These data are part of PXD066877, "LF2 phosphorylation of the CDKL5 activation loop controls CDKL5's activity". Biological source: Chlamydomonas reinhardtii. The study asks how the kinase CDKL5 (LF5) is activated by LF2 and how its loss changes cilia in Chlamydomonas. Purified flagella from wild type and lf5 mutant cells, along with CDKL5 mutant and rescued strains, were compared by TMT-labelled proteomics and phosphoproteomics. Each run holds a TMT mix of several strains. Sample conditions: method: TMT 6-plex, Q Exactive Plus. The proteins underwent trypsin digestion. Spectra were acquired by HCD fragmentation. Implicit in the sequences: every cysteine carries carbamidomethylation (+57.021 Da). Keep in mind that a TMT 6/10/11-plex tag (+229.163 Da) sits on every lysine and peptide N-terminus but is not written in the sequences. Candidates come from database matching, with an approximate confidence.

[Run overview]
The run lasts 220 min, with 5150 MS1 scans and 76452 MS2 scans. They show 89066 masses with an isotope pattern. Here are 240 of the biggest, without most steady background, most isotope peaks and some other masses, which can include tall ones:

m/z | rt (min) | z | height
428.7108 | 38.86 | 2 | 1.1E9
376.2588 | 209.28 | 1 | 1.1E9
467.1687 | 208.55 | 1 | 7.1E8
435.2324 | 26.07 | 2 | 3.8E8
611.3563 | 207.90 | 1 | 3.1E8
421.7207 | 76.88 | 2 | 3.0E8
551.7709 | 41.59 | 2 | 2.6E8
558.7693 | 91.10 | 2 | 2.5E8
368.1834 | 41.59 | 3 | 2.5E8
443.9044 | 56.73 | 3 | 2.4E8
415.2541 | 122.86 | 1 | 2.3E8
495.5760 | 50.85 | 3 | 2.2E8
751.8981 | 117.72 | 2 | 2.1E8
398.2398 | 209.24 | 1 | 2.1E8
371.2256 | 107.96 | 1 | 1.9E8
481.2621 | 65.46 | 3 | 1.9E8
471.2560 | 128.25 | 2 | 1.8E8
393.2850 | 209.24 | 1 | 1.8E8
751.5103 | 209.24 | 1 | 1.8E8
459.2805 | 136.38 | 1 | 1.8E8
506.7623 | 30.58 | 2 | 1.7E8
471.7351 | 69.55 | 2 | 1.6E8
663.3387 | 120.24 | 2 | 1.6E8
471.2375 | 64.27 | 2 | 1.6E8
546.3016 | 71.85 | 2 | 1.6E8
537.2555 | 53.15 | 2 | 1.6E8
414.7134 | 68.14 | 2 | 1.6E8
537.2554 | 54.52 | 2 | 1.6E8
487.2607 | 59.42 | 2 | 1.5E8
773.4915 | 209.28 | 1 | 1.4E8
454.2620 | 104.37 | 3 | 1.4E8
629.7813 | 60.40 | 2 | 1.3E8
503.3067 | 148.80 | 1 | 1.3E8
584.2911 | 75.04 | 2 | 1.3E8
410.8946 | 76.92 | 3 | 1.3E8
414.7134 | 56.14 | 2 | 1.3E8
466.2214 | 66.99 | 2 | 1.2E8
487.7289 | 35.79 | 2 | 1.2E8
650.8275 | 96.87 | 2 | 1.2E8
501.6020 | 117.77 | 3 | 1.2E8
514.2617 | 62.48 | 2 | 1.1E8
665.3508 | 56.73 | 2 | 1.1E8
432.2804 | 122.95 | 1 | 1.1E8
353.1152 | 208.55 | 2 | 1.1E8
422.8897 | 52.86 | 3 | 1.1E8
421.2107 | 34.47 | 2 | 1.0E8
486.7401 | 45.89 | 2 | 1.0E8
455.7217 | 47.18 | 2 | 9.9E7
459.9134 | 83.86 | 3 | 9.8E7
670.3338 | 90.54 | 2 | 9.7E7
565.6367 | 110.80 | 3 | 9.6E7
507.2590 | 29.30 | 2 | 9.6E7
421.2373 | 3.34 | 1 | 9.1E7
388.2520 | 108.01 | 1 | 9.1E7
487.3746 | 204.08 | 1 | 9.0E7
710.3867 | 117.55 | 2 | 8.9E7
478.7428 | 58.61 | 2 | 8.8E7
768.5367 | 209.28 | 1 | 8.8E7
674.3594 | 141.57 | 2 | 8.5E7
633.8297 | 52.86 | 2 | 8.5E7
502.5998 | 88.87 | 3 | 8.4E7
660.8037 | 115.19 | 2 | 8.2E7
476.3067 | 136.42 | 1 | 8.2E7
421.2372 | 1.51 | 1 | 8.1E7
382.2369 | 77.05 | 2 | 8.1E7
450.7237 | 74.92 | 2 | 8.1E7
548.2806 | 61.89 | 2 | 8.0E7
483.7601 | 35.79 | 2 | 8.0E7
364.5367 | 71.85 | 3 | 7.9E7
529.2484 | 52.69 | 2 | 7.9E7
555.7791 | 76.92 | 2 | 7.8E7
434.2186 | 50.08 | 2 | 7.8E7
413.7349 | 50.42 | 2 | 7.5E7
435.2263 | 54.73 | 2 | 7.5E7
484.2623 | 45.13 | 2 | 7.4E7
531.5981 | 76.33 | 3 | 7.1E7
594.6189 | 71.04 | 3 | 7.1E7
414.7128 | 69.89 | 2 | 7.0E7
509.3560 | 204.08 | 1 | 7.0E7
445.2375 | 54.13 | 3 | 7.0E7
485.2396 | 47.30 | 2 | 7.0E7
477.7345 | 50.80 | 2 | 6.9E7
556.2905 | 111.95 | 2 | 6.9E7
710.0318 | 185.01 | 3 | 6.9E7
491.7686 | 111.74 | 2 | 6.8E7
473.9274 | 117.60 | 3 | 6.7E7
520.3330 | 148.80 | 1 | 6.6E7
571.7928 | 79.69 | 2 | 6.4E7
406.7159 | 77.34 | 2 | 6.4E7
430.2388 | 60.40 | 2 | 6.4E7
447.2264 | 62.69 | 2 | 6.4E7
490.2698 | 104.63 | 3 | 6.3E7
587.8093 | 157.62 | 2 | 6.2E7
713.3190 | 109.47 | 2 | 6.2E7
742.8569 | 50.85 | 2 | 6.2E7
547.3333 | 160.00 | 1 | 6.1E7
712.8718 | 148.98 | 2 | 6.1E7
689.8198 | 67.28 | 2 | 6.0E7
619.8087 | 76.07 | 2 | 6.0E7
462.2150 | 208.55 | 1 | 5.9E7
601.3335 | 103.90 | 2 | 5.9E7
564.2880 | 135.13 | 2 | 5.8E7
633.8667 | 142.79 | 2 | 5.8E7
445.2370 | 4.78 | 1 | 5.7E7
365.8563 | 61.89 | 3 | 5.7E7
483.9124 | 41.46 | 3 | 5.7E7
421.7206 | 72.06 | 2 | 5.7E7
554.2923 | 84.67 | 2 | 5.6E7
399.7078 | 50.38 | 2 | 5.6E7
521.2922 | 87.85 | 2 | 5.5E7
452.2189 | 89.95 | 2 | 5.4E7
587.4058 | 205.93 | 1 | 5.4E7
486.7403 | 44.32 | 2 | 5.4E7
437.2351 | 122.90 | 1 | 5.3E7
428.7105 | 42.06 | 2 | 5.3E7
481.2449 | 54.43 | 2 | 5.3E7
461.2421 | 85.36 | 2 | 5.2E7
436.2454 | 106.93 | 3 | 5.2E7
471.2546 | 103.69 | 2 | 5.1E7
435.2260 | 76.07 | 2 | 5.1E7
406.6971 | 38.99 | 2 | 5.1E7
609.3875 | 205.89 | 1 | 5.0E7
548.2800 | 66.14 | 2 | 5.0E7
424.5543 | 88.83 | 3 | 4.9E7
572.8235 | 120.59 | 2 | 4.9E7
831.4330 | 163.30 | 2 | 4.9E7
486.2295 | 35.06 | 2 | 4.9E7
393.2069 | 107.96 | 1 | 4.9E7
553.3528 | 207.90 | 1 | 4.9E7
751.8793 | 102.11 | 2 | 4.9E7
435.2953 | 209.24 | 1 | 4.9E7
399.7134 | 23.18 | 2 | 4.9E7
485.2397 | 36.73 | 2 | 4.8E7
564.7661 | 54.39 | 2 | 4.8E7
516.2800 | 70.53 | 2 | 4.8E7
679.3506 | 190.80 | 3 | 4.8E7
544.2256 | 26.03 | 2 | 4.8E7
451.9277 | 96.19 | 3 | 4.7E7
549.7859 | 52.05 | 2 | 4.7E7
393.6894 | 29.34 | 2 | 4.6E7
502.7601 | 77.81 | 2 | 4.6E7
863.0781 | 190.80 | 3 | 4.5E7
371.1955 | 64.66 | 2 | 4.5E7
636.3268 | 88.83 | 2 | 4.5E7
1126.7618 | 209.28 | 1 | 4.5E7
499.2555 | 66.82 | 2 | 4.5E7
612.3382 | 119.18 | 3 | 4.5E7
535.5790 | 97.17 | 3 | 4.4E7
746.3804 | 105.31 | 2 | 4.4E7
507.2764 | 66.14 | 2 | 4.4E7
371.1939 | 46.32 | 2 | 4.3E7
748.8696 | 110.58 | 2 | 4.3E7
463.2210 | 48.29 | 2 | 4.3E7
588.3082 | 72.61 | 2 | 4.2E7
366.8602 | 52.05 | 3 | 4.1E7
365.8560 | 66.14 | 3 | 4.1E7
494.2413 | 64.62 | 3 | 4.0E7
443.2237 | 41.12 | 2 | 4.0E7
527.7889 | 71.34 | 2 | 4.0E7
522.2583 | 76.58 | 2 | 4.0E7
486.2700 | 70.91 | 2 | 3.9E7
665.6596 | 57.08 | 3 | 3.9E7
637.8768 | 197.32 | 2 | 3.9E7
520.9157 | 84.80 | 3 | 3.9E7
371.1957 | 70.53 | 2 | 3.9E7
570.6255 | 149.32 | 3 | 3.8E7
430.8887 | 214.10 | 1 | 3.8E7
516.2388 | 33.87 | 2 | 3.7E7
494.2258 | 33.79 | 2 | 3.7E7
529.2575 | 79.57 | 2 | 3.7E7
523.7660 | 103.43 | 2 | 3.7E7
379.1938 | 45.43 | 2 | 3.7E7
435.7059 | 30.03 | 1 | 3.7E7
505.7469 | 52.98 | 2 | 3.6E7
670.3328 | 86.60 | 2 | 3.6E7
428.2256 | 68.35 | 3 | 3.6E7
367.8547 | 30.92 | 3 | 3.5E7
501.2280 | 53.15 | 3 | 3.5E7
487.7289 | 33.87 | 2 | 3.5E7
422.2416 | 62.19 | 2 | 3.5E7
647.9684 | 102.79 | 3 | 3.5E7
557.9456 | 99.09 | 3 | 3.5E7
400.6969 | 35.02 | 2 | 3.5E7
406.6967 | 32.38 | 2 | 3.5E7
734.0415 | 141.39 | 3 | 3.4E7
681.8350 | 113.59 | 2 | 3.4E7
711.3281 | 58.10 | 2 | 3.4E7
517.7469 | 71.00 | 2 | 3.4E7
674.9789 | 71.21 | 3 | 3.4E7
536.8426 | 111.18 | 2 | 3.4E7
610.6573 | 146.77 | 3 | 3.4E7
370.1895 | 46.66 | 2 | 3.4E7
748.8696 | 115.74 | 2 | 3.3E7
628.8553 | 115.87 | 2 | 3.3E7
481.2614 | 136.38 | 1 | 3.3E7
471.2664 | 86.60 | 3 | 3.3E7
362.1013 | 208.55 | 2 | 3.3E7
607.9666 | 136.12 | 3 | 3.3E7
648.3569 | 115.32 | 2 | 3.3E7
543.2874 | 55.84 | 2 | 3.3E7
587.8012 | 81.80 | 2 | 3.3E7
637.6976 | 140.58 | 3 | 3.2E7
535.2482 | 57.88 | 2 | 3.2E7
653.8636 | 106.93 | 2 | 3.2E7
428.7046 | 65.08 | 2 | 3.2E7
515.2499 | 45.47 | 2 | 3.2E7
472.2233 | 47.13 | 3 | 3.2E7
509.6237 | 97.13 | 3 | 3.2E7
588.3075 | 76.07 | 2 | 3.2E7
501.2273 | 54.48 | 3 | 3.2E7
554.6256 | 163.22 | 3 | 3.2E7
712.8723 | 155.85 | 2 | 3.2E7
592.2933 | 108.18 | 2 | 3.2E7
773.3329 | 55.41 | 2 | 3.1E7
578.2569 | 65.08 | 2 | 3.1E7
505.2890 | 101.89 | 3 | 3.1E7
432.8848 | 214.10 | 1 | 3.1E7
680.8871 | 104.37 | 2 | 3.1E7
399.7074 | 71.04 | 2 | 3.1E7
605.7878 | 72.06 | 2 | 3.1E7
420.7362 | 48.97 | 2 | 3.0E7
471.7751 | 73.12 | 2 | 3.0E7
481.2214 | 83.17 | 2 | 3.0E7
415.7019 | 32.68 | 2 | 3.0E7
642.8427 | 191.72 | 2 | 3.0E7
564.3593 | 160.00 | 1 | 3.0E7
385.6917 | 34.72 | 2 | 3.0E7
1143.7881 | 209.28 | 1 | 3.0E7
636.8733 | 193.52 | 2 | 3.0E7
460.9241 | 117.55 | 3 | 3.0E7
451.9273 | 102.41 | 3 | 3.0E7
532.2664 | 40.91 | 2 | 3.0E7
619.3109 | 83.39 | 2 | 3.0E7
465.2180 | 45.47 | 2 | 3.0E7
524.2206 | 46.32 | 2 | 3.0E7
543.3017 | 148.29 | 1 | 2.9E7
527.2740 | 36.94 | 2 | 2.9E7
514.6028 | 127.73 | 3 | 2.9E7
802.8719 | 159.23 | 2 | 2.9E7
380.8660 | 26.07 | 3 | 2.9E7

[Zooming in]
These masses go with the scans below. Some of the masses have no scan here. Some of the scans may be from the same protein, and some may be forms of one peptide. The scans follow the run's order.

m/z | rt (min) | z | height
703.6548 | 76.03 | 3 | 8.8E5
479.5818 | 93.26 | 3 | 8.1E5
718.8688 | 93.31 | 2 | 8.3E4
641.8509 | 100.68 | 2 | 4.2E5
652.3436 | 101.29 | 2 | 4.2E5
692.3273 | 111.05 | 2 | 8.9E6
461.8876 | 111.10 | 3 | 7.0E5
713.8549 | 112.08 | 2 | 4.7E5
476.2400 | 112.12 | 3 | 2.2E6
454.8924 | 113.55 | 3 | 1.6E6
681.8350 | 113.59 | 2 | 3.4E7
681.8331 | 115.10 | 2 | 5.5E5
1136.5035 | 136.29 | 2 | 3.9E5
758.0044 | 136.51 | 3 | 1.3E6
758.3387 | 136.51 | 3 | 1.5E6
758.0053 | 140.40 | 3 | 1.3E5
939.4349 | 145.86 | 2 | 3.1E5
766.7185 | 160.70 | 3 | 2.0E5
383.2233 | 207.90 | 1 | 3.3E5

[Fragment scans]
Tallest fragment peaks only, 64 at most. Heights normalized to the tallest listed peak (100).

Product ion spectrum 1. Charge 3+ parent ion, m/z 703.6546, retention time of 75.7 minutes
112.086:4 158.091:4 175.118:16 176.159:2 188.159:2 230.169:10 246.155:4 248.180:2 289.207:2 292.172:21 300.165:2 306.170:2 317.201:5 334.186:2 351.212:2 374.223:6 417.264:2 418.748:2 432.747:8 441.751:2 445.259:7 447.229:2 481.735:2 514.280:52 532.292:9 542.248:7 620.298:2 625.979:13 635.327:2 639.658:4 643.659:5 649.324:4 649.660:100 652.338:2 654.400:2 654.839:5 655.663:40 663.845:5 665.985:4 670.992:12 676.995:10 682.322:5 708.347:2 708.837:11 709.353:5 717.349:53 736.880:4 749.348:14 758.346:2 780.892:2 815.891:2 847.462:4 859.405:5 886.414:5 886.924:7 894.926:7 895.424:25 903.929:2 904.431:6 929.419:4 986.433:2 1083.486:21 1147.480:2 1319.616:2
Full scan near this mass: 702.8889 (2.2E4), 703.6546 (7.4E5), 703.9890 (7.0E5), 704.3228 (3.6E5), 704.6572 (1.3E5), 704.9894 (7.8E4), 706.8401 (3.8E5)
Identified fragments: 717.349 y17-CH4SO 2+, 514.280 b4-H3PO4, 1083.486 y14-CH4SO, 175.118 y1, 749.348 y17 2+, 670.992 parent-H3PO4 3+, 230.169 cleaved tag, 432.747 b7-H3PO4 2+, 445.259 b3, 374.223 b2, 317.201 b1, 709.353 b16-H3PO4 2+, 682.322 parent-CH4SO 3+, 246.155 y2, 112.086 immonium R-NH3, 158.091 y1-NH3, 929.419 y12-CH4SO, 417.264 a3, 447.229 y4, 289.207 a1, 1147.480 y14, 986.433 y13-CH4SO, 652.338 b14-H3PO4 2+, 351.212 internal PPR, 758.346 b16 2+, 481.735 b7 2+
Assignment: SGAS(+79.97)PPRPGGGGGGGGM(+15.99)NSAR
Probability: 0.99

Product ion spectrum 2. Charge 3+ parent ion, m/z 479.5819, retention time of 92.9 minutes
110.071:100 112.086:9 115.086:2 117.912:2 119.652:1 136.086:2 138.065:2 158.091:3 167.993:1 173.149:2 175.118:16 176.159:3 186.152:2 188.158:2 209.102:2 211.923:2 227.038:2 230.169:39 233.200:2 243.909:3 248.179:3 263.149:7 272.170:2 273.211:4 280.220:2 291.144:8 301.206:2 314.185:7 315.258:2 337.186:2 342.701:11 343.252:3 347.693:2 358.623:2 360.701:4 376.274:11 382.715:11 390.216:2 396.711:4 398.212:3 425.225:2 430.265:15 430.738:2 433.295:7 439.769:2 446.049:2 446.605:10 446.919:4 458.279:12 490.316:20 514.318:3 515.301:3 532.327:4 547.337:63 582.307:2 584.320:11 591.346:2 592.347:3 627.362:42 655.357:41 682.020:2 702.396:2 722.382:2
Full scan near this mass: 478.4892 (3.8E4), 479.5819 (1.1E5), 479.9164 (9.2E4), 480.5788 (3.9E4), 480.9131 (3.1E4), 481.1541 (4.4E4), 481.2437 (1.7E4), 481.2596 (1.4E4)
Identified fragments: 110.071 immonium H, 547.337 y4, 655.357 b5-H3PO4, 230.169 cleaved tag, 490.316 y3, 458.279 b2, 584.320 b4-H3PO4, 342.701 y5 2+, 376.274 y1, 433.295 y2, 446.919 parent-H3PO4 3+, 396.711 b6-H3PO4 2+, 515.301 b3, 343.252 b1, 315.258 a1, 425.225 b7-H3PO4 2+, 209.102 internal AH
Assignment: LDGS(+79.97)AHGGGK
Probability: 0.99

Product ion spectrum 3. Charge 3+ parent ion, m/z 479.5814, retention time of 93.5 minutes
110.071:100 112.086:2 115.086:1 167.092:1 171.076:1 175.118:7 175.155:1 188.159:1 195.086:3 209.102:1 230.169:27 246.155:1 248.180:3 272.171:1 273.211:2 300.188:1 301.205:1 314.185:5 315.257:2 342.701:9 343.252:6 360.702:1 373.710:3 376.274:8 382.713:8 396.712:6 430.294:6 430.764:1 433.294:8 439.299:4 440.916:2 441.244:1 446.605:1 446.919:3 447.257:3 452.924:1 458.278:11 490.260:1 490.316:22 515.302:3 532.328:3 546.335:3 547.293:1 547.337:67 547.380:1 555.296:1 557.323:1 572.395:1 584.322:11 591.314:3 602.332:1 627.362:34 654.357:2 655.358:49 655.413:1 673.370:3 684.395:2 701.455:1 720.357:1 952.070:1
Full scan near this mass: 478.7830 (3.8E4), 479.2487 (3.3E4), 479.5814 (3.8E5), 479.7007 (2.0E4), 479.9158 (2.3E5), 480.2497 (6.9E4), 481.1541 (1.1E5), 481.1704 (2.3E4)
The same precursor as scan 2. The peaks in common include that scan's b1, b2, b3, y1, y2, y3, y4 and y5 2+.
Identified fragments: 110.071 immonium H, 547.337 y4, 655.358 b5-H3PO4, 230.169 cleaved tag, 490.316 y3, 584.322 b4-H3PO4, 458.278 b2, 342.701 y5 2+, 433.294 y2, 376.274 y1, 343.252 b1, 396.712 b6-H3PO4 2+, 447.257 parent-H3PO4 3+ iso1, 446.919 parent-H3PO4 3+, 195.086 internal HG, 515.302 b3, 315.257 a1, 684.395 y5, 441.244 y8-H3PO4 2+, 167.092 internal HG-CO, 209.102 internal AH
Assignment: LDGS(+79.97)AHGGGK
Probability: 0.99

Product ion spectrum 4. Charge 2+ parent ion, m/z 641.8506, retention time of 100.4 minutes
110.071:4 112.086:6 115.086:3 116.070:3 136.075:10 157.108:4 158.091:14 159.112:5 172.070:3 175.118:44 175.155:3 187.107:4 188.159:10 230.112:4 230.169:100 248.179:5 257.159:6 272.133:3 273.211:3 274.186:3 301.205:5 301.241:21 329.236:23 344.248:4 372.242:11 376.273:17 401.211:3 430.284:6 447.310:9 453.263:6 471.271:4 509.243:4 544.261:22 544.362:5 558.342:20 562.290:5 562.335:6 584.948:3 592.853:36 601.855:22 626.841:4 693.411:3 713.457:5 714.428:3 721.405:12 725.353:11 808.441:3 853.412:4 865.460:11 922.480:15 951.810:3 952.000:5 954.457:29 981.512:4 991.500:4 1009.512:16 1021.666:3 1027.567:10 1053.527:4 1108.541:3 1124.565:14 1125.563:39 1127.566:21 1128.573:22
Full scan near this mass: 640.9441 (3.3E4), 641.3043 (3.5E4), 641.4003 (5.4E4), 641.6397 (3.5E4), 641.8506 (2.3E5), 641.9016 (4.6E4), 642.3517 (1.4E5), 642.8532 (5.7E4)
Identified fragments: 230.169 cleaved tag, 175.118 y1, 954.457 y9, 329.236 b1, 301.241 a1, 558.342 b3, 1009.512 b8, 922.480 b7, 158.091 y1-NH3, 721.405 b4, 725.353 y7, 865.460 b6, 136.075 immonium Y, 430.284 b2, 112.086 immonium R-NH3, 257.159 y2-NH3, 562.290 y6, 981.512 a8, 991.500 b8-H2O, 853.412 y8, 157.108 y1-H2O, 274.186 y2, 693.411 a4, 808.441 b5, 401.211 y4-NH3
Assignment: VTQYSGGSVR
Probability: 0.99

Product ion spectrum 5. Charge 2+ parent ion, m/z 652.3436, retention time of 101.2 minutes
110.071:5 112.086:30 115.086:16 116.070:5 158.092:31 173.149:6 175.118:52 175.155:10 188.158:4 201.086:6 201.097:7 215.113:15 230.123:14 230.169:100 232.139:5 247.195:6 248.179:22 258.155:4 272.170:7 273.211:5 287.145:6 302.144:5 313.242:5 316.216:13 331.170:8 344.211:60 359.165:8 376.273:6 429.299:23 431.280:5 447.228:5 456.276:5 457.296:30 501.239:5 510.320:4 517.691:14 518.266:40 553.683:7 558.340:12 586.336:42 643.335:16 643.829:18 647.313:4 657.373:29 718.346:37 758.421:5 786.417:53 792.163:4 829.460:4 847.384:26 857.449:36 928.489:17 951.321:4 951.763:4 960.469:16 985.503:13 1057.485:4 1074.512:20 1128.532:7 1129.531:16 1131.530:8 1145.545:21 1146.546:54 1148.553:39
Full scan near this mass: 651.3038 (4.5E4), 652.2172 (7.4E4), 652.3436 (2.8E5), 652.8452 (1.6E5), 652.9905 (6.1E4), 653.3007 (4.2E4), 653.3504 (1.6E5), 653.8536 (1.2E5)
Identified fragments: 230.169 cleaved tag, 344.211 b1, 786.417 b5, 175.118 y1, 586.336 b3, 518.266 y6, 718.346 y8, 857.449 b6, 158.092 y1-NH3, 457.296 b2, 112.086 immonium R-NH3, 657.373 b4, 847.384 y9, 429.299 a2, 643.829 parent-NH3 2+, 928.489 b7, 643.335 parent-H2O 2+, 960.469 y10, 215.113 y2-NH3, 985.503 b8, 316.216 a1, 558.340 a3, 359.165 y4-NH3, 201.086 internal EA, 501.239 y6-NH3, 302.144 y3-NH3, 232.139 y2, 758.421 a5, 447.228 y5, 647.313 y7, 829.460 a6
Assignment: NLEAEAAGSGR
Probability: 0.99

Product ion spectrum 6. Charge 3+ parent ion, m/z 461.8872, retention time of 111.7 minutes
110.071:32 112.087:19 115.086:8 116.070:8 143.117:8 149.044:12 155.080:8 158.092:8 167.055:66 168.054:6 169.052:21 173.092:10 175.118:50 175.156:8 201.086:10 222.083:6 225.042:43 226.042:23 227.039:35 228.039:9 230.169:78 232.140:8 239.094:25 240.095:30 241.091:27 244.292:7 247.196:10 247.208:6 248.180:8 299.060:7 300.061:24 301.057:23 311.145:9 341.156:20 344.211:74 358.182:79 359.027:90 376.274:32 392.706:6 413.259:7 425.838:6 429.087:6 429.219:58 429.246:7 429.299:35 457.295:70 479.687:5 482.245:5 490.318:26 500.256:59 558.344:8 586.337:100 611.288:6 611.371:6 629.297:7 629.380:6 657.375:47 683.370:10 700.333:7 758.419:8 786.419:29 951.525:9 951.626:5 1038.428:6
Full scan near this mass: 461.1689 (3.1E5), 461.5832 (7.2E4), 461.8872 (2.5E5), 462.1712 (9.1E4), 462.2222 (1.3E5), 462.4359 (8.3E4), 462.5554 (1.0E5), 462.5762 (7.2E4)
Against scan 5, this peptide measures about 79.97 Da heavier. Shared peaks include that scan's b1, b2, b3, b4, b5, y1 and y2.
Identified fragments: 586.337 b3, 358.182 y4-H3PO4, 230.169 cleaved tag, 344.211 b1, 457.295 b2, 500.256 y6-H3PO4, 429.219 y5-H3PO4, 175.118 y1, 657.375 b4, 429.299 a2, 786.419 b5, 112.087 immonium R-NH3, 201.086 internal EA, 173.092 internal EA-CO, 758.419 a5, 232.140 y2, 558.344 a3, 158.092 y1-NH3, 629.297 y7-H3PO4, 700.333 y8-H3PO4, 629.380 a4
Assignment: NLEAEAAGS(+79.97)GR
Probability: 0.99

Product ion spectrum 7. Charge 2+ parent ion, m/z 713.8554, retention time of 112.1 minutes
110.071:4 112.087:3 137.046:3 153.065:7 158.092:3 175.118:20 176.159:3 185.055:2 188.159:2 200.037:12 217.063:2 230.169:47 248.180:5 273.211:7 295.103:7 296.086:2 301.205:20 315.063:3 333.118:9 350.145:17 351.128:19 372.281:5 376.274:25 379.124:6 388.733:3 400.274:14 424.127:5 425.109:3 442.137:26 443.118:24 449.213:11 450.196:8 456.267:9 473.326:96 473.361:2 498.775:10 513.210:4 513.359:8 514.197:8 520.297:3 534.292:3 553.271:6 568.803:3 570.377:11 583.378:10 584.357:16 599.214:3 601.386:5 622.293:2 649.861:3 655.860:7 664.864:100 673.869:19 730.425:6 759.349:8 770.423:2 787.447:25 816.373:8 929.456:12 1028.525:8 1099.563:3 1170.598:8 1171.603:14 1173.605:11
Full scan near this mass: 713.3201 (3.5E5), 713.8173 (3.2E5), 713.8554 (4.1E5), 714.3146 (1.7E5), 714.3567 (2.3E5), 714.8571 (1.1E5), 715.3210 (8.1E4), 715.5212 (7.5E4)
Identified fragments: 664.864 parent-H3PO4 2+, 230.169 cleaved tag, 301.205 b1, 175.118 y1, 400.274 b2, 929.456 y9-H3PO4, 570.377 b4, 498.775 b8-H3PO4 2+, 816.373 y8-H3PO4, 513.359 b3, 759.349 y7-H3PO4, 1028.525 y10-H3PO4, 273.211 a1, 553.271 y5, 372.281 a2, 110.071 immonium H, 112.087 immonium R-NH3, 158.092 y1-NH3, 388.733 b6-H3PO4 2+, 534.292 b9-H3PO4 2+, 622.293 y6-H3PO4
Assignment: AVLGHS(+79.97)YGASR
Probability: 0.99

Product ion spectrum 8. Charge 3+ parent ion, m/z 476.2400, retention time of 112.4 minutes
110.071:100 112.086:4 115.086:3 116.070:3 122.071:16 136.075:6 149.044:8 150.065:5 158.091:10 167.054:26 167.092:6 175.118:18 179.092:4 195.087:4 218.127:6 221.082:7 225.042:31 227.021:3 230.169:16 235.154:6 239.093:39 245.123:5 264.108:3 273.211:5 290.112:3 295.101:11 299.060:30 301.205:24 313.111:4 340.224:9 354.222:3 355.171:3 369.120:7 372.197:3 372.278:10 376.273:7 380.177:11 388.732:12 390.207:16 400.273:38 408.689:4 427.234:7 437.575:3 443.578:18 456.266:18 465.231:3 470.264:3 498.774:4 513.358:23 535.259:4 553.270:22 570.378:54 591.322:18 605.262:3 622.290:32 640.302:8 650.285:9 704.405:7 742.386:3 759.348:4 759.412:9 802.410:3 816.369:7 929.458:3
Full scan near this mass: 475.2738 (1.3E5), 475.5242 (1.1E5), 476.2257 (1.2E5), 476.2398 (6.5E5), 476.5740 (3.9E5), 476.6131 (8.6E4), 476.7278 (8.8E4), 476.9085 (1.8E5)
The same neutral mass as scan 7, at another charge and at about the same time. The peaks in common include that scan's b1, b2, b3, b4, y1 and y5.
Identified fragments: 110.071 immonium H, 570.378 b4, 400.273 b2, 622.290 y6-H3PO4, 301.205 b1, 513.358 b3, 553.270 y5, 443.578 parent-H3PO4 3+, 175.118 y1, 230.169 cleaved tag, 390.207 y4, 388.732 b6-H3PO4 2+, 380.177 y7-H3PO4 2+, 158.091 y1-NH3, 372.278 a2, 816.369 y8-H3PO4, 136.075 immonium Y, 167.092 internal GH-CO, 273.211 a1, 245.123 y2-NH3, 112.086 immonium R-NH3, 195.087 internal GH, 759.348 y7-H3PO4, 498.774 b8-H3PO4 2+, 408.689 y8-H3PO4 2+, 535.259 y5-H2O, 354.222 b5 2+, 372.197 y4-H2O, 929.458 y9-H3PO4, 465.231 y9-H3PO4 2+, 470.264 b7-H3PO4 2+
Assignment: AVLGHS(+79.97)YGASR
Probability: 0.99

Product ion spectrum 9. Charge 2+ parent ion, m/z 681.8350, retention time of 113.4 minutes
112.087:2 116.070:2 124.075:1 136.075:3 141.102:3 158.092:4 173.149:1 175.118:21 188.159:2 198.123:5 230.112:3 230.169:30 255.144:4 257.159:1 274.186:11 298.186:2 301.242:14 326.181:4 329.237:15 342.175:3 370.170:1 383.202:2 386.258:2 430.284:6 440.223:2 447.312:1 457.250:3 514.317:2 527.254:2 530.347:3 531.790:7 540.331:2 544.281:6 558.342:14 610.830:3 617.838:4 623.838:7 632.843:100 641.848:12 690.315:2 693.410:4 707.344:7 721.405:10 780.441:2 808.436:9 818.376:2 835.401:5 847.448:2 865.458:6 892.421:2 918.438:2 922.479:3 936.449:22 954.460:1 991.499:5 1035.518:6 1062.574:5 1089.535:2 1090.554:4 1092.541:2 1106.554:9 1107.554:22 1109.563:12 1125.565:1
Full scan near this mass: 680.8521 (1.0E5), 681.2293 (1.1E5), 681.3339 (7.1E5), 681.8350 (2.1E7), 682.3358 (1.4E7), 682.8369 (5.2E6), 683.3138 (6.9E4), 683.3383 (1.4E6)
Compared with scan 4, the neutral mass is about 79.97 Da heavier. The peaks in common include that scan's b2, b3, b4, b5, b6, b7, y1 and y2.
Identified fragments: 632.843 parent-H3PO4 2+, 230.169 cleaved tag, 936.449 y9-H3PO4, 175.118 y1, 329.237 b1, 558.342 b3, 301.242 a1, 274.186 y2, 721.405 b4, 808.436 b5, 707.344 y7-H3PO4, 430.284 b2, 865.458 b6, 544.281 y6-H3PO4, 991.499 b8-H3PO4, 835.401 y8-H3PO4, 693.410 a4, 158.092 y1-NH3, 457.250 y5-H3PO4, 136.075 immonium Y, 922.479 b7, 530.347 a3, 230.112 internal TQ, 540.331 b3-H2O, 112.087 immonium R-NH3, 847.448 b6-H2O, 780.441 a5, 257.159 y2-NH3
Assignment: VTQYSGGS(+79.97)VR
Probability: 0.99

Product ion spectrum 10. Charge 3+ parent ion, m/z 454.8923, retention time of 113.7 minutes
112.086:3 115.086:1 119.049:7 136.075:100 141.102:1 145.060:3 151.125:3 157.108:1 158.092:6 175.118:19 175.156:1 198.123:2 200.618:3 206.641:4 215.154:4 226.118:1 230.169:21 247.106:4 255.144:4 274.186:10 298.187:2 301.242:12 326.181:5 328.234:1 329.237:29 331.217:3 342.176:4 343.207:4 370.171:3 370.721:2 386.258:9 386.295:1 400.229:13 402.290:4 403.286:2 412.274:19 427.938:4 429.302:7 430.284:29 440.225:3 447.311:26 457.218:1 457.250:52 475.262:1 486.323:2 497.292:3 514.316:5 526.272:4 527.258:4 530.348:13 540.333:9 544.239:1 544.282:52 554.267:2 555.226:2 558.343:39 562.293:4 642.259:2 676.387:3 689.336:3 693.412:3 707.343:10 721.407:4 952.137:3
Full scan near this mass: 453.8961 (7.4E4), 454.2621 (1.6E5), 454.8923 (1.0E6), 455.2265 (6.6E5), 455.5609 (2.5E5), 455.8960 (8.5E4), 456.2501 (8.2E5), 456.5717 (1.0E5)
The same neutral mass as scan 9, in a different charge state and at about the same time. Shared peaks include scan 9's b1, b2, b3, b4, y1 and y2.
Identified fragments: 136.075 immonium Y, 544.282 y6-H3PO4, 457.250 y5-H3PO4, 558.343 b3, 430.284 b2, 329.237 b1, 230.169 cleaved tag, 412.274 b2-H2O, 175.118 y1, 530.348 a3, 400.229 y4-H3PO4, 301.242 a1, 707.343 y7-H3PO4, 274.186 y2, 540.333 b3-H2O, 158.092 y1-NH3, 721.407 b4, 402.290 a2, 343.207 y3-H3PO4, 145.060 internal SG, 112.086 immonium R-NH3, 693.412 a4, 200.618 y4-H3PO4 2+, 642.259 y6, 555.226 y5, 157.108 y1-H2O
Assignment: VTQYSGGS(+79.97)VR
Probability: 0.99

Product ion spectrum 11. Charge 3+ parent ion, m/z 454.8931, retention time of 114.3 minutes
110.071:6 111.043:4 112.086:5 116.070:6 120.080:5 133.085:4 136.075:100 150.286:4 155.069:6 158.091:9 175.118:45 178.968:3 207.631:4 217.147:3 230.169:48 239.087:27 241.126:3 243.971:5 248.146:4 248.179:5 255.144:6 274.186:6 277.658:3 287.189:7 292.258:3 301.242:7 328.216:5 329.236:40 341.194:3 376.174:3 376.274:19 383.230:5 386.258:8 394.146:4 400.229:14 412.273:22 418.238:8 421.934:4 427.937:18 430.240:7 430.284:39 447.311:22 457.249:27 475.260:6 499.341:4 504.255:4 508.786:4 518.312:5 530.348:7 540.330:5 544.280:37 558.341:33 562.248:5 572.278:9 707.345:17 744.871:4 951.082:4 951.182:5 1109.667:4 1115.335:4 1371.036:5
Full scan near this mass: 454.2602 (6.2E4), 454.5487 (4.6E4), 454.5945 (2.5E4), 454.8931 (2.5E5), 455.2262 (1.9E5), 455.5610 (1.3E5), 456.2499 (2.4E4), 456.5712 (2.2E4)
Same neutral mass as scan 9, at another charge. A modification may sit on another residue here, which would move the fragments between the two sites. Recurring here: scan 9's b1, b2, b3, y1 and y2.
Identified fragments: 136.075 immonium Y, 230.169 cleaved tag, 175.118 y1, 329.236 b1, 430.284 b2, 544.280 y6-H3PO4, 558.341 b3, 457.249 y5-H2O, 412.273 b2-H2O, 707.345 y7-H3PO4, 400.229 y4-H2O, 158.091 y1-NH3, 418.238 y4, 301.242 a1, 530.348 a3, 274.186 y2, 475.260 y5, 112.086 immonium R-NH3, 540.330 b3-H2O
Assignment: VTQYS(+79.97)GGSVR
Probability: 0.90
Other possibilities: VTQYSGGS(+79.97)VR (confidence 0.10)

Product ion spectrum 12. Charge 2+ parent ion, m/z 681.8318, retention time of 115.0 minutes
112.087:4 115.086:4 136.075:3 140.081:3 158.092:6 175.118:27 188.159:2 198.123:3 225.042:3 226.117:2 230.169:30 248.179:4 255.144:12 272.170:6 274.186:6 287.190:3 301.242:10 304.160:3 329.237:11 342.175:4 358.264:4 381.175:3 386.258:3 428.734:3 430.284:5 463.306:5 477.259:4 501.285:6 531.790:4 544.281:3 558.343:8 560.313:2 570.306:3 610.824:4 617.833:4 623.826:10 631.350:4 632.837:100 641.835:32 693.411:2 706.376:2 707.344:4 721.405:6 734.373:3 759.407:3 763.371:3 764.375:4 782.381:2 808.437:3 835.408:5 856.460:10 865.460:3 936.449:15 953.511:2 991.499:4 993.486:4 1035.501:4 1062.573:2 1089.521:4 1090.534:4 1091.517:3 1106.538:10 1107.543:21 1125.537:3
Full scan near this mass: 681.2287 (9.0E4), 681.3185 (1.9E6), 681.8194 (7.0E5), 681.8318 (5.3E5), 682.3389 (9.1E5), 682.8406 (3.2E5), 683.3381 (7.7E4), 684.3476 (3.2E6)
Same neutral mass as scan 10, in a different charge state. Recurring here: scan 10's b1, b2, b3, b4, y1 and y2.
Identified fragments: 632.837 parent-H3PO4 2+, 230.169 cleaved tag, 175.118 y1, 936.449 y9-H3PO4, 329.237 b1, 301.242 a1, 558.343 b3, 158.092 y1-NH3, 721.405 b4, 274.186 y2, 430.284 b2, 835.408 y8-H3PO4, 707.344 y7-H3PO4, 112.087 immonium R-NH3, 991.499 b8-H3PO4, 808.437 b5, 544.281 y6-H3PO4, 865.460 b6, 136.075 immonium Y, 693.411 a4
Assignment: VTQYSGGS(+79.97)VR
Probability: 0.98

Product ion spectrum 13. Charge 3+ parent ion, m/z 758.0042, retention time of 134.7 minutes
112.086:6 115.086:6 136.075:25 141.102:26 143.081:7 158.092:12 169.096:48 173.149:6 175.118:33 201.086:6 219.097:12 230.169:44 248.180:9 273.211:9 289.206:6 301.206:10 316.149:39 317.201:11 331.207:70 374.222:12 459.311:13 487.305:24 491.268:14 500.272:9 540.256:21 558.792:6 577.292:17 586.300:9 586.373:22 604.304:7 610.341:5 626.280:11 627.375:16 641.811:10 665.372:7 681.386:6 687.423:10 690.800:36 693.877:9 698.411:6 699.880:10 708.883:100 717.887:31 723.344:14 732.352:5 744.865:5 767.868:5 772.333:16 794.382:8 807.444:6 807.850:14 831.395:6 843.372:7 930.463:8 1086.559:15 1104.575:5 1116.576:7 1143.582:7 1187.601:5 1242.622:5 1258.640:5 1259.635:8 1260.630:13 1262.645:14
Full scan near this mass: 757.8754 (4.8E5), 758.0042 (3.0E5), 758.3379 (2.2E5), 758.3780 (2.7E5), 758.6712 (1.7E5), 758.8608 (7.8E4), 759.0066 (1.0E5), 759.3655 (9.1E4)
Identified fragments: 230.169 cleaved tag, 316.149 y3, 690.800 b11 2+, 136.075 immonium Y, 540.256 b8 2+, 577.292 b10-H3PO4 2+, 627.375 b4-H3PO4, 772.333 b12 2+, 491.268 b8-H3PO4 2+, 723.344 b12-H3PO4 2+, 807.850 b13 2+, 219.097 y2, 626.280 b10 2+, 641.811 b11-H3PO4 2+, 301.206 b1, 273.211 a1, 794.382 b14-H3PO4 2+, 843.372 b14 2+, 112.086 immonium R-NH3, 698.411 b5-H3PO4, 201.086 y2-H2O
Assignment: ASRT(+79.97)APADGDEYAAAEAPAE
Probability: 0.55
Other possibilities: AS(+79.97)RTAPADGDEYAAAEAPAE (confidence 0.45)

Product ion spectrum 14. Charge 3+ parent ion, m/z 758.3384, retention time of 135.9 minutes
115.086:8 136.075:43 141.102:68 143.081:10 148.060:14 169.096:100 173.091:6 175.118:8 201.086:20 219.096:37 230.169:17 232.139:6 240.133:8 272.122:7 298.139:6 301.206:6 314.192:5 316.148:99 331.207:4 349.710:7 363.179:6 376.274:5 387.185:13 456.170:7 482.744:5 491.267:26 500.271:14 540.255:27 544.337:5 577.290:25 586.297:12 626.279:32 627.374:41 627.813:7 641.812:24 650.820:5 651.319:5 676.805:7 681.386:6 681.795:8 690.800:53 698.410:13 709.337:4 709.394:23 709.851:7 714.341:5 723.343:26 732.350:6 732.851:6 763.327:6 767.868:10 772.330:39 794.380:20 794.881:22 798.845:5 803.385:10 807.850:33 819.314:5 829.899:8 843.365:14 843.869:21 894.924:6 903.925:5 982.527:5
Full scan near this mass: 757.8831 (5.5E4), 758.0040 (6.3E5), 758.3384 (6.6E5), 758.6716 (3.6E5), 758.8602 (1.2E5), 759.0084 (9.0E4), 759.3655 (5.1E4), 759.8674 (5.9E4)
Identified fragments: 169.096 internal AP, 316.148 y3, 141.102 internal AP-CO, 690.800 b11 2+, 136.075 immonium Y, 627.374 b4-H3PO4, 772.330 b12 2+, 219.096 y2, 807.850 b13 2+, 626.279 b10 2+, 540.255 b8 2+, 491.267 b8-H3PO4 2+, 723.343 b12-H3PO4 2+, 577.290 b10-H3PO4 2+, 641.812 b11-H3PO4 2+, 794.881 b14-H3PO4 2+ iso1, 843.869 b14 2+ iso1, 201.086 y2-H2O, 794.380 b14-H3PO4 2+, 230.169 cleaved tag, 148.060 y1, 843.365 b14 2+, 698.410 b5-H3PO4, 387.185 y4, 143.081 internal AA, 829.899 b15-H3PO4 2+, 115.086 internal AA-CO, 681.795 b11-H2O 2+, 240.133 internal APA, 272.122 internal AAE, 349.710 b5-H3PO4 2+, 456.170 internal PADGD, 301.206 b1, 298.139 y3-H2O, 763.327 b12-H2O 2+, 363.179 b4 2+, 482.744 b7 2+, 544.337 b3, 798.845 b13-H2O 2+, 314.192 b4-H3PO4 2+
Assignment: ASRT(+79.97)APADGDEYAAAEAPAE via the M+1 peak
Probability: 0.85
Other possibilities: AS(+79.97)RTAPADGDEYAAAEAPAE via the M+1 peak (confidence 0.15)

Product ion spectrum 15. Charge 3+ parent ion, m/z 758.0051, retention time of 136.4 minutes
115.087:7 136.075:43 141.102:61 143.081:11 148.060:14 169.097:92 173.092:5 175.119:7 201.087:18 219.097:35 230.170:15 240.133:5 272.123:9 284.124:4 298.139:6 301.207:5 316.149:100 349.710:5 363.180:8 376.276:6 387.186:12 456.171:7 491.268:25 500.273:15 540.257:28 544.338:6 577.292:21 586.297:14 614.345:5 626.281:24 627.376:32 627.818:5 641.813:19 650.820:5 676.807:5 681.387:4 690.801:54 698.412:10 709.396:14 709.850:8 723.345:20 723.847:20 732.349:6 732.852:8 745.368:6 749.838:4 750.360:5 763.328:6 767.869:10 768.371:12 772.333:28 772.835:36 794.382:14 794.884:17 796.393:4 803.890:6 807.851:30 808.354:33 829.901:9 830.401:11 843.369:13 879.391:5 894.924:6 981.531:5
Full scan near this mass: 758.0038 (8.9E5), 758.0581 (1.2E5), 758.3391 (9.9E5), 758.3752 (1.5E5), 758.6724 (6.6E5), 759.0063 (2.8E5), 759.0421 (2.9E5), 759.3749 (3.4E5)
Identified fragments: 316.149 y3, 169.097 internal AP, 141.102 internal AP-CO, 690.801 b11 2+, 136.075 immonium Y, 772.835 b12 2+ iso1, 219.097 y2, 808.354 b13 2+ iso1, 627.376 b4-H3PO4, 807.851 b13 2+, 772.333 b12 2+, 540.257 b8 2+, 491.268 b8-H3PO4 2+, 626.281 b10 2+, 577.292 b10-H3PO4 2+, 723.847 b12-H3PO4 2+ iso1, 723.345 b12-H3PO4 2+, 641.813 b11-H3PO4 2+, 201.087 y2-H2O, 794.884 b14-H3PO4 2+ iso1, 230.170 cleaved tag, 148.060 y1, 794.382 b14-H3PO4 2+, 843.369 b14 2+, 387.186 y4, 143.081 internal AA, 830.401 b15-H3PO4 2+ iso1, 698.412 b5-H3PO4, 829.901 b15-H3PO4 2+, 272.123 internal AAE, 363.180 b4 2+, 456.171 internal PADGD, 115.087 internal AA-CO, 544.338 b3, 763.328 b12-H2O 2+, 298.139 y3-H2O, 301.207 b1, 981.531 b8-H3PO4, 349.710 b5-H3PO4 2+, 240.133 internal APA, 796.393 b5, 284.124 internal PAD
Assignment: ASRT(+79.97)APADGDEYAAAEAPAE
Probability: 0.80
Other possibilities: AS(+79.97)RTAPADGDEYAAAEAPAE (confidence 0.15)

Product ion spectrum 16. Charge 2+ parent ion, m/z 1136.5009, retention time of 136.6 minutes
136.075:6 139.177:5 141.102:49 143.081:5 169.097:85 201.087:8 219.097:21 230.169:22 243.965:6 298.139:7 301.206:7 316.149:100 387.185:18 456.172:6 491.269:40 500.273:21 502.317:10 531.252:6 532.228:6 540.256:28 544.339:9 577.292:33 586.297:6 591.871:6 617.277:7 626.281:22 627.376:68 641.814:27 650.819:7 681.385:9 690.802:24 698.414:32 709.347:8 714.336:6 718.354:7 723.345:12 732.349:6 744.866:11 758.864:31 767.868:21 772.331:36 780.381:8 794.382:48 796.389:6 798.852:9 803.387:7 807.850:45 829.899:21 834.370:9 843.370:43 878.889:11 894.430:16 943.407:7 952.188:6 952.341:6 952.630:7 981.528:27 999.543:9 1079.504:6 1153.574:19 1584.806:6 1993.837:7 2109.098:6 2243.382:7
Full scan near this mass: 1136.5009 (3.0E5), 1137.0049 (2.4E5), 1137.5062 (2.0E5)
Identified fragments: 316.149 y3, 169.097 internal AP, 627.376 b4-H3PO4, 141.102 internal AP-CO, 794.382 b14-H3PO4 2+, 807.850 b13 2+, 843.370 b14 2+, 772.331 b12 2+, 577.292 b10-H3PO4 2+, 698.414 b5-H3PO4, 758.864 b13-H3PO4 2+, 641.814 b11-H3PO4 2+, 981.528 b8-H3PO4, 690.802 b11 2+, 626.281 b10 2+, 230.169 cleaved tag, 219.097 y2, 829.899 b15-H3PO4 2+, 1153.574 b10-H3PO4, 387.185 y4, 723.345 b12-H3PO4 2+, 878.889 b15 2+, 834.370 b14-H2O 2+, 798.852 b13-H2O 2+, 544.339 b3, 201.087 y2-H2O, 301.206 b1, 943.407 b16 2+, 298.139 y3-H2O, 617.277 b10-H2O 2+, 456.172 internal PADGD, 1079.504 b8, 136.075 immonium Y, 796.389 b5, 143.081 internal AA
Assignment: ASRT(+79.97)APADGDEYAAAEAPAE
Probability: 0.95

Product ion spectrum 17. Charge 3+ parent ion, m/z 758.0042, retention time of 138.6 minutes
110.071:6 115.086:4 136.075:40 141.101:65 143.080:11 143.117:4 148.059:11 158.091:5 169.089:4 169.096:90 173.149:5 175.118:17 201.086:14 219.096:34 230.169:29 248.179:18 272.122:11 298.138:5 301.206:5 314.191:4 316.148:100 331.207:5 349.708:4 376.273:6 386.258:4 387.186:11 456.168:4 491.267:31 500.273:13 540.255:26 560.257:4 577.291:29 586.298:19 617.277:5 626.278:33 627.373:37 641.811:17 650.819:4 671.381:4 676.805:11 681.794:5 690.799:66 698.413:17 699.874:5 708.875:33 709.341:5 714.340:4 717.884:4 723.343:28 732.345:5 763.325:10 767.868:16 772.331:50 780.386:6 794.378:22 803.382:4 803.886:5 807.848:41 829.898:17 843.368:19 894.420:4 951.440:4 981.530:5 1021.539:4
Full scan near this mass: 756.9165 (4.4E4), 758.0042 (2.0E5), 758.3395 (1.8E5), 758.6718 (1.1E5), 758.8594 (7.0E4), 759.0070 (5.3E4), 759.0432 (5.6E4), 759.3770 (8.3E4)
Same neutral mass as scan 16, in a different charge state, but 2 min later. A modification may sit on another residue here, which would move the fragments between the two sites. Shared peaks include scan 16's b10 2+, b11 2+, b12 2+, b13 2+, b14 2+, y2, y3 and y4.
Identified fragments: 316.148 y3, 169.096 internal AP, 690.799 b11 2+, 141.101 internal AP-CO, 772.331 b12 2+, 807.848 b13 2+, 136.075 immonium Y, 627.373 b4-H3PO4, 219.096 y2, 626.278 b10 2+, 491.267 b8-H3PO4 2+, 230.169 cleaved tag, 577.291 b10-H3PO4 2+, 723.343 b12-H3PO4 2+, 540.255 b8 2+, 794.378 b14-H3PO4 2+, 843.368 b14 2+, 641.811 b11-H3PO4 2+, 829.898 b15-H3PO4 2+, 698.413 b5-H3PO4, 201.086 y2-H2O, 143.080 internal AA, 148.059 y1, 387.186 y4, 272.122 internal AAE, 763.325 b12-H2O 2+, 981.530 b8-H3PO4, 617.277 b10-H2O 2+, 681.794 b11-H2O 2+, 301.206 b1, 298.138 y3-H2O, 115.086 internal AA-CO, 314.191 b4-H3PO4 2+, 560.257 b9-NH3 2+, 349.708 b5-H3PO4 2+, 894.420 b16-H3PO4 2+, 456.168 internal PADGD
Assignment: AS(+79.97)RTAPADGDEYAAAEAPAE
Probability: 0.50
Other possibilities: ASRT(+79.97)APADGDEYAAAEAPAE (confidence 0.45)

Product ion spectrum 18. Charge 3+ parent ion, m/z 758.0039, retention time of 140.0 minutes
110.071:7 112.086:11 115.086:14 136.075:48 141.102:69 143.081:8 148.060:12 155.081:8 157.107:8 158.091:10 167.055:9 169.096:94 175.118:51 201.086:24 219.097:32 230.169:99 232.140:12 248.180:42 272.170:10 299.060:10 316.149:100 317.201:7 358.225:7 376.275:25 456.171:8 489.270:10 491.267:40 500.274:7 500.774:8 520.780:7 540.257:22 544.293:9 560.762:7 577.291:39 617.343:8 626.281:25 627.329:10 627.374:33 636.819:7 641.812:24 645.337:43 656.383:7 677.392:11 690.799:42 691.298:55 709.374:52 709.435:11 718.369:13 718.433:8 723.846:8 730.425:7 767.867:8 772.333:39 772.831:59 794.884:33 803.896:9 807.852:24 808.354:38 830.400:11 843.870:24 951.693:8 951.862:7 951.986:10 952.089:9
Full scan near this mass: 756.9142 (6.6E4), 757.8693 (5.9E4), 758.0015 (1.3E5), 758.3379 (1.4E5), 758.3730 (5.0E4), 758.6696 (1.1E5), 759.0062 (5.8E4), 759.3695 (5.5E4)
Same neutral mass as scan 16, in a different charge state, but 3 min later. Shared peaks include that scan's b10 2+, b11 2+, b12 2+, b13 2+, y2 and y3.
Identified fragments: 316.149 y3, 230.169 cleaved tag, 772.831 b12 2+ iso1, 691.298 b11 2+ iso1, 136.075 immonium Y, 690.799 b11 2+, 491.267 b8-H3PO4 2+, 577.291 b10-H3PO4 2+, 772.333 b12 2+, 808.354 b13 2+ iso1, 627.374 b4-H3PO4, 219.097 y2, 626.281 b10 2+, 201.086 y2-H2O, 807.852 b13 2+, 641.812 b11-H3PO4 2+, 540.257 b8 2+, 148.060 y1, 112.086 immonium R-NH3, 456.171 internal PADGD
Assignment: ASRT(+79.97)APADGDEYAAAEAPAE
Probability: 0.50
Other possibilities: AS(+79.97)RTAPADGDEYAAAEAPAE (confidence 0.35)

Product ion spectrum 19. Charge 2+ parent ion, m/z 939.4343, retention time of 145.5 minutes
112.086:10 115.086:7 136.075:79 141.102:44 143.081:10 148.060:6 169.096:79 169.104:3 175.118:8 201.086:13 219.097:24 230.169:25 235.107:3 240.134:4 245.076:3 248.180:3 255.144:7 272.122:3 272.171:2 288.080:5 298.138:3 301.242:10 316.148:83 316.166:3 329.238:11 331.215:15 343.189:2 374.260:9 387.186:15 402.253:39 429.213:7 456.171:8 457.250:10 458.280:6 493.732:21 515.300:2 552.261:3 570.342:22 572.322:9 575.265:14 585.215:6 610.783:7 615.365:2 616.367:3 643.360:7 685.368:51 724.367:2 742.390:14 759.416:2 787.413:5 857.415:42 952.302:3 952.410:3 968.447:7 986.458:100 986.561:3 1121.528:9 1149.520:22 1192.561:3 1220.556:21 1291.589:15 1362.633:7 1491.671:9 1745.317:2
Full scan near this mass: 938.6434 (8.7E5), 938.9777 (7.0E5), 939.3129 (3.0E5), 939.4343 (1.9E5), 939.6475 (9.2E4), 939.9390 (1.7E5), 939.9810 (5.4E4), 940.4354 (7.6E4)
Relative to scan 16, the neutral mass is about 394.13 Da lighter. Shared peaks include that scan's y2, y3 and y4. Shifted by that mass: scan 16's b5 to 402.253 (b2 here), b8 to 685.368 (b5 here).
Identified fragments: 986.458 b8, 316.148 y3, 136.075 immonium Y, 169.096 internal AP, 685.368 b5, 141.102 internal AP-CO, 857.415 b7, 402.253 b2, 230.169 cleaved tag, 219.097 y2, 570.342 b4, 1149.520 b9, 1220.556 b10, 1291.589 b11, 331.215 b1, 387.186 y4, 742.390 b6, 201.086 y2-H2O, 143.081 internal AA, 1491.671 b13, 1121.528 a9, 374.260 a2, 456.171 internal PADGD, 115.086 internal AA-CO, 1362.633 b12, 968.447 b8-H2O, 148.060 y1, 585.215 internal PADGDE, 288.080 internal DGD, 240.134 internal APA, 245.076 internal DE, 272.122 internal AAE, 298.138 y3-H2O, 235.107 internal YA, 1192.561 a10
Assignment: TAPADGDEYAAAEAPAE
Probability: 0.99

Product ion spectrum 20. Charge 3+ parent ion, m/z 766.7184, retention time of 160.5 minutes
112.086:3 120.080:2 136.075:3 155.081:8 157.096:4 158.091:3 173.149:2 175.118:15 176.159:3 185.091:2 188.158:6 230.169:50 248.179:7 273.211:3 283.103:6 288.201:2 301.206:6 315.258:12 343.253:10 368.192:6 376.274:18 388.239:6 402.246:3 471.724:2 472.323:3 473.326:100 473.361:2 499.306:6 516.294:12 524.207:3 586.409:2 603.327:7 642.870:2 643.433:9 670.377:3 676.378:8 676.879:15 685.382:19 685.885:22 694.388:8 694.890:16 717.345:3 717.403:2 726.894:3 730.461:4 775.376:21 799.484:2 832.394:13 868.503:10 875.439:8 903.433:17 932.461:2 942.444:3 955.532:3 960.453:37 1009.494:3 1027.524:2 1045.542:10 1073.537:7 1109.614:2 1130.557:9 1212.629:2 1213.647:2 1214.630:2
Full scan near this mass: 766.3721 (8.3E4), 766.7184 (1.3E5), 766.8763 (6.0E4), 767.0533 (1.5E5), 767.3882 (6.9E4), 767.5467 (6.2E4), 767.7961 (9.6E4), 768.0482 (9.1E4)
Identified fragments: 473.326 y2, 230.169 cleaved tag, 960.453 b9, 775.376 b6, 376.274 y1, 903.433 b8, 832.394 b7, 516.294 b3, 1045.542 a10, 1130.557 b11, 643.433 y4, 155.081 internal GP, 875.439 a8, 603.327 b4, 1073.537 b10, 388.239 b2, 301.206 b1, 730.461 y5, 157.096 internal PS-CO, 942.444 b9-H2O, 273.211 a1, 185.091 internal PS, 932.461 a9, 586.409 y3, 799.484 y6-H3PO4
Assignment: ASQSGDGAGLGPSSS(+79.97)SGLPK
Probability: 0.45
Other possibilities: ASQSGDGAGLGPSS(+79.97)SSGLPK (confidence 0.30); ASQSGDGAGLGPS(+79.97)SSSGLPK (confidence 0.20)

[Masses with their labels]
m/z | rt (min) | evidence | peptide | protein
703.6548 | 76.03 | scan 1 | SGAS(+79.97)PPRPGGGGGGGGM(+15.99)NSAR | Oxysterol binding protein (A0A2K3CUA5)
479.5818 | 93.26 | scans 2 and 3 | LDGS(+79.97)AHGGGK | Oxysterol binding protein (A0A2K3CUA5)
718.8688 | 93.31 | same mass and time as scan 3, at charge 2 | LDGS(+79.97)AHGGGK | Oxysterol binding protein (A0A2K3CUA5)
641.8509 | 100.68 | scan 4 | VTQYSGGSVR | CFAP77
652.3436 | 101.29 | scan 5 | NLEAEAAGSGR | CFAP77
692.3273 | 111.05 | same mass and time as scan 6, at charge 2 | NLEAEAAGS(+79.97)GR | CFAP77
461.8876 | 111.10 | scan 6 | NLEAEAAGS(+79.97)GR | CFAP77
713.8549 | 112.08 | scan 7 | AVLGHS(+79.97)YGASR | CFAP77
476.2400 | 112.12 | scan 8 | AVLGHS(+79.97)YGASR | CFAP77
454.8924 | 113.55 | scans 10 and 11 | VTQYSGGS(+79.97)VR | CFAP77
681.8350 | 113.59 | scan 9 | VTQYSGGS(+79.97)VR | CFAP77
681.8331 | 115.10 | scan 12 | VTQYSGGS(+79.97)VR | CFAP77
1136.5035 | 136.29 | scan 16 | ASRT(+79.97)APADGDEYAAAEAPAE | CFAP77
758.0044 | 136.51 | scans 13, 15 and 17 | ASRT(+79.97)APADGDEYAAAEAPAE (site uncertain) | CFAP77
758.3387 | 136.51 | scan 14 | ASRT(+79.97)APADGDEYAAAEAPAE via the M+1 peak (site uncertain) | CFAP77
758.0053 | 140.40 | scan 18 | ASRT(+79.97)APADGDEYAAAEAPAE (site uncertain) | CFAP77
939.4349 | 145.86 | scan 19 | TAPADGDEYAAAEAPAE | CFAP77
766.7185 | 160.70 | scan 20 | ASQSGDGAGLGPSSS(+79.97)SGLPK (site uncertain) | Oxysterol binding protein (A0A2K3CUA5)
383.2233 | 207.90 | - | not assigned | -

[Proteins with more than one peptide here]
- Scans 1, 2, 3 and 20: 3 peptides of Oxysterol binding protein (CHLRE_16g670050v5, A0A2K3CUA5). These scans cover residues 411-461 of its 593 residues.
- Scans 4, 5, 6, 7, 8, 9, 10, 11, 12, 13, 14, 15, 16, 17, 18 and 19: 5 peptides of Cilia- and flagella-associated protein 77 (CFAP77, A8IB22). These scans cover residues 186-196, 208-218 and 241-270 of its 270 residues.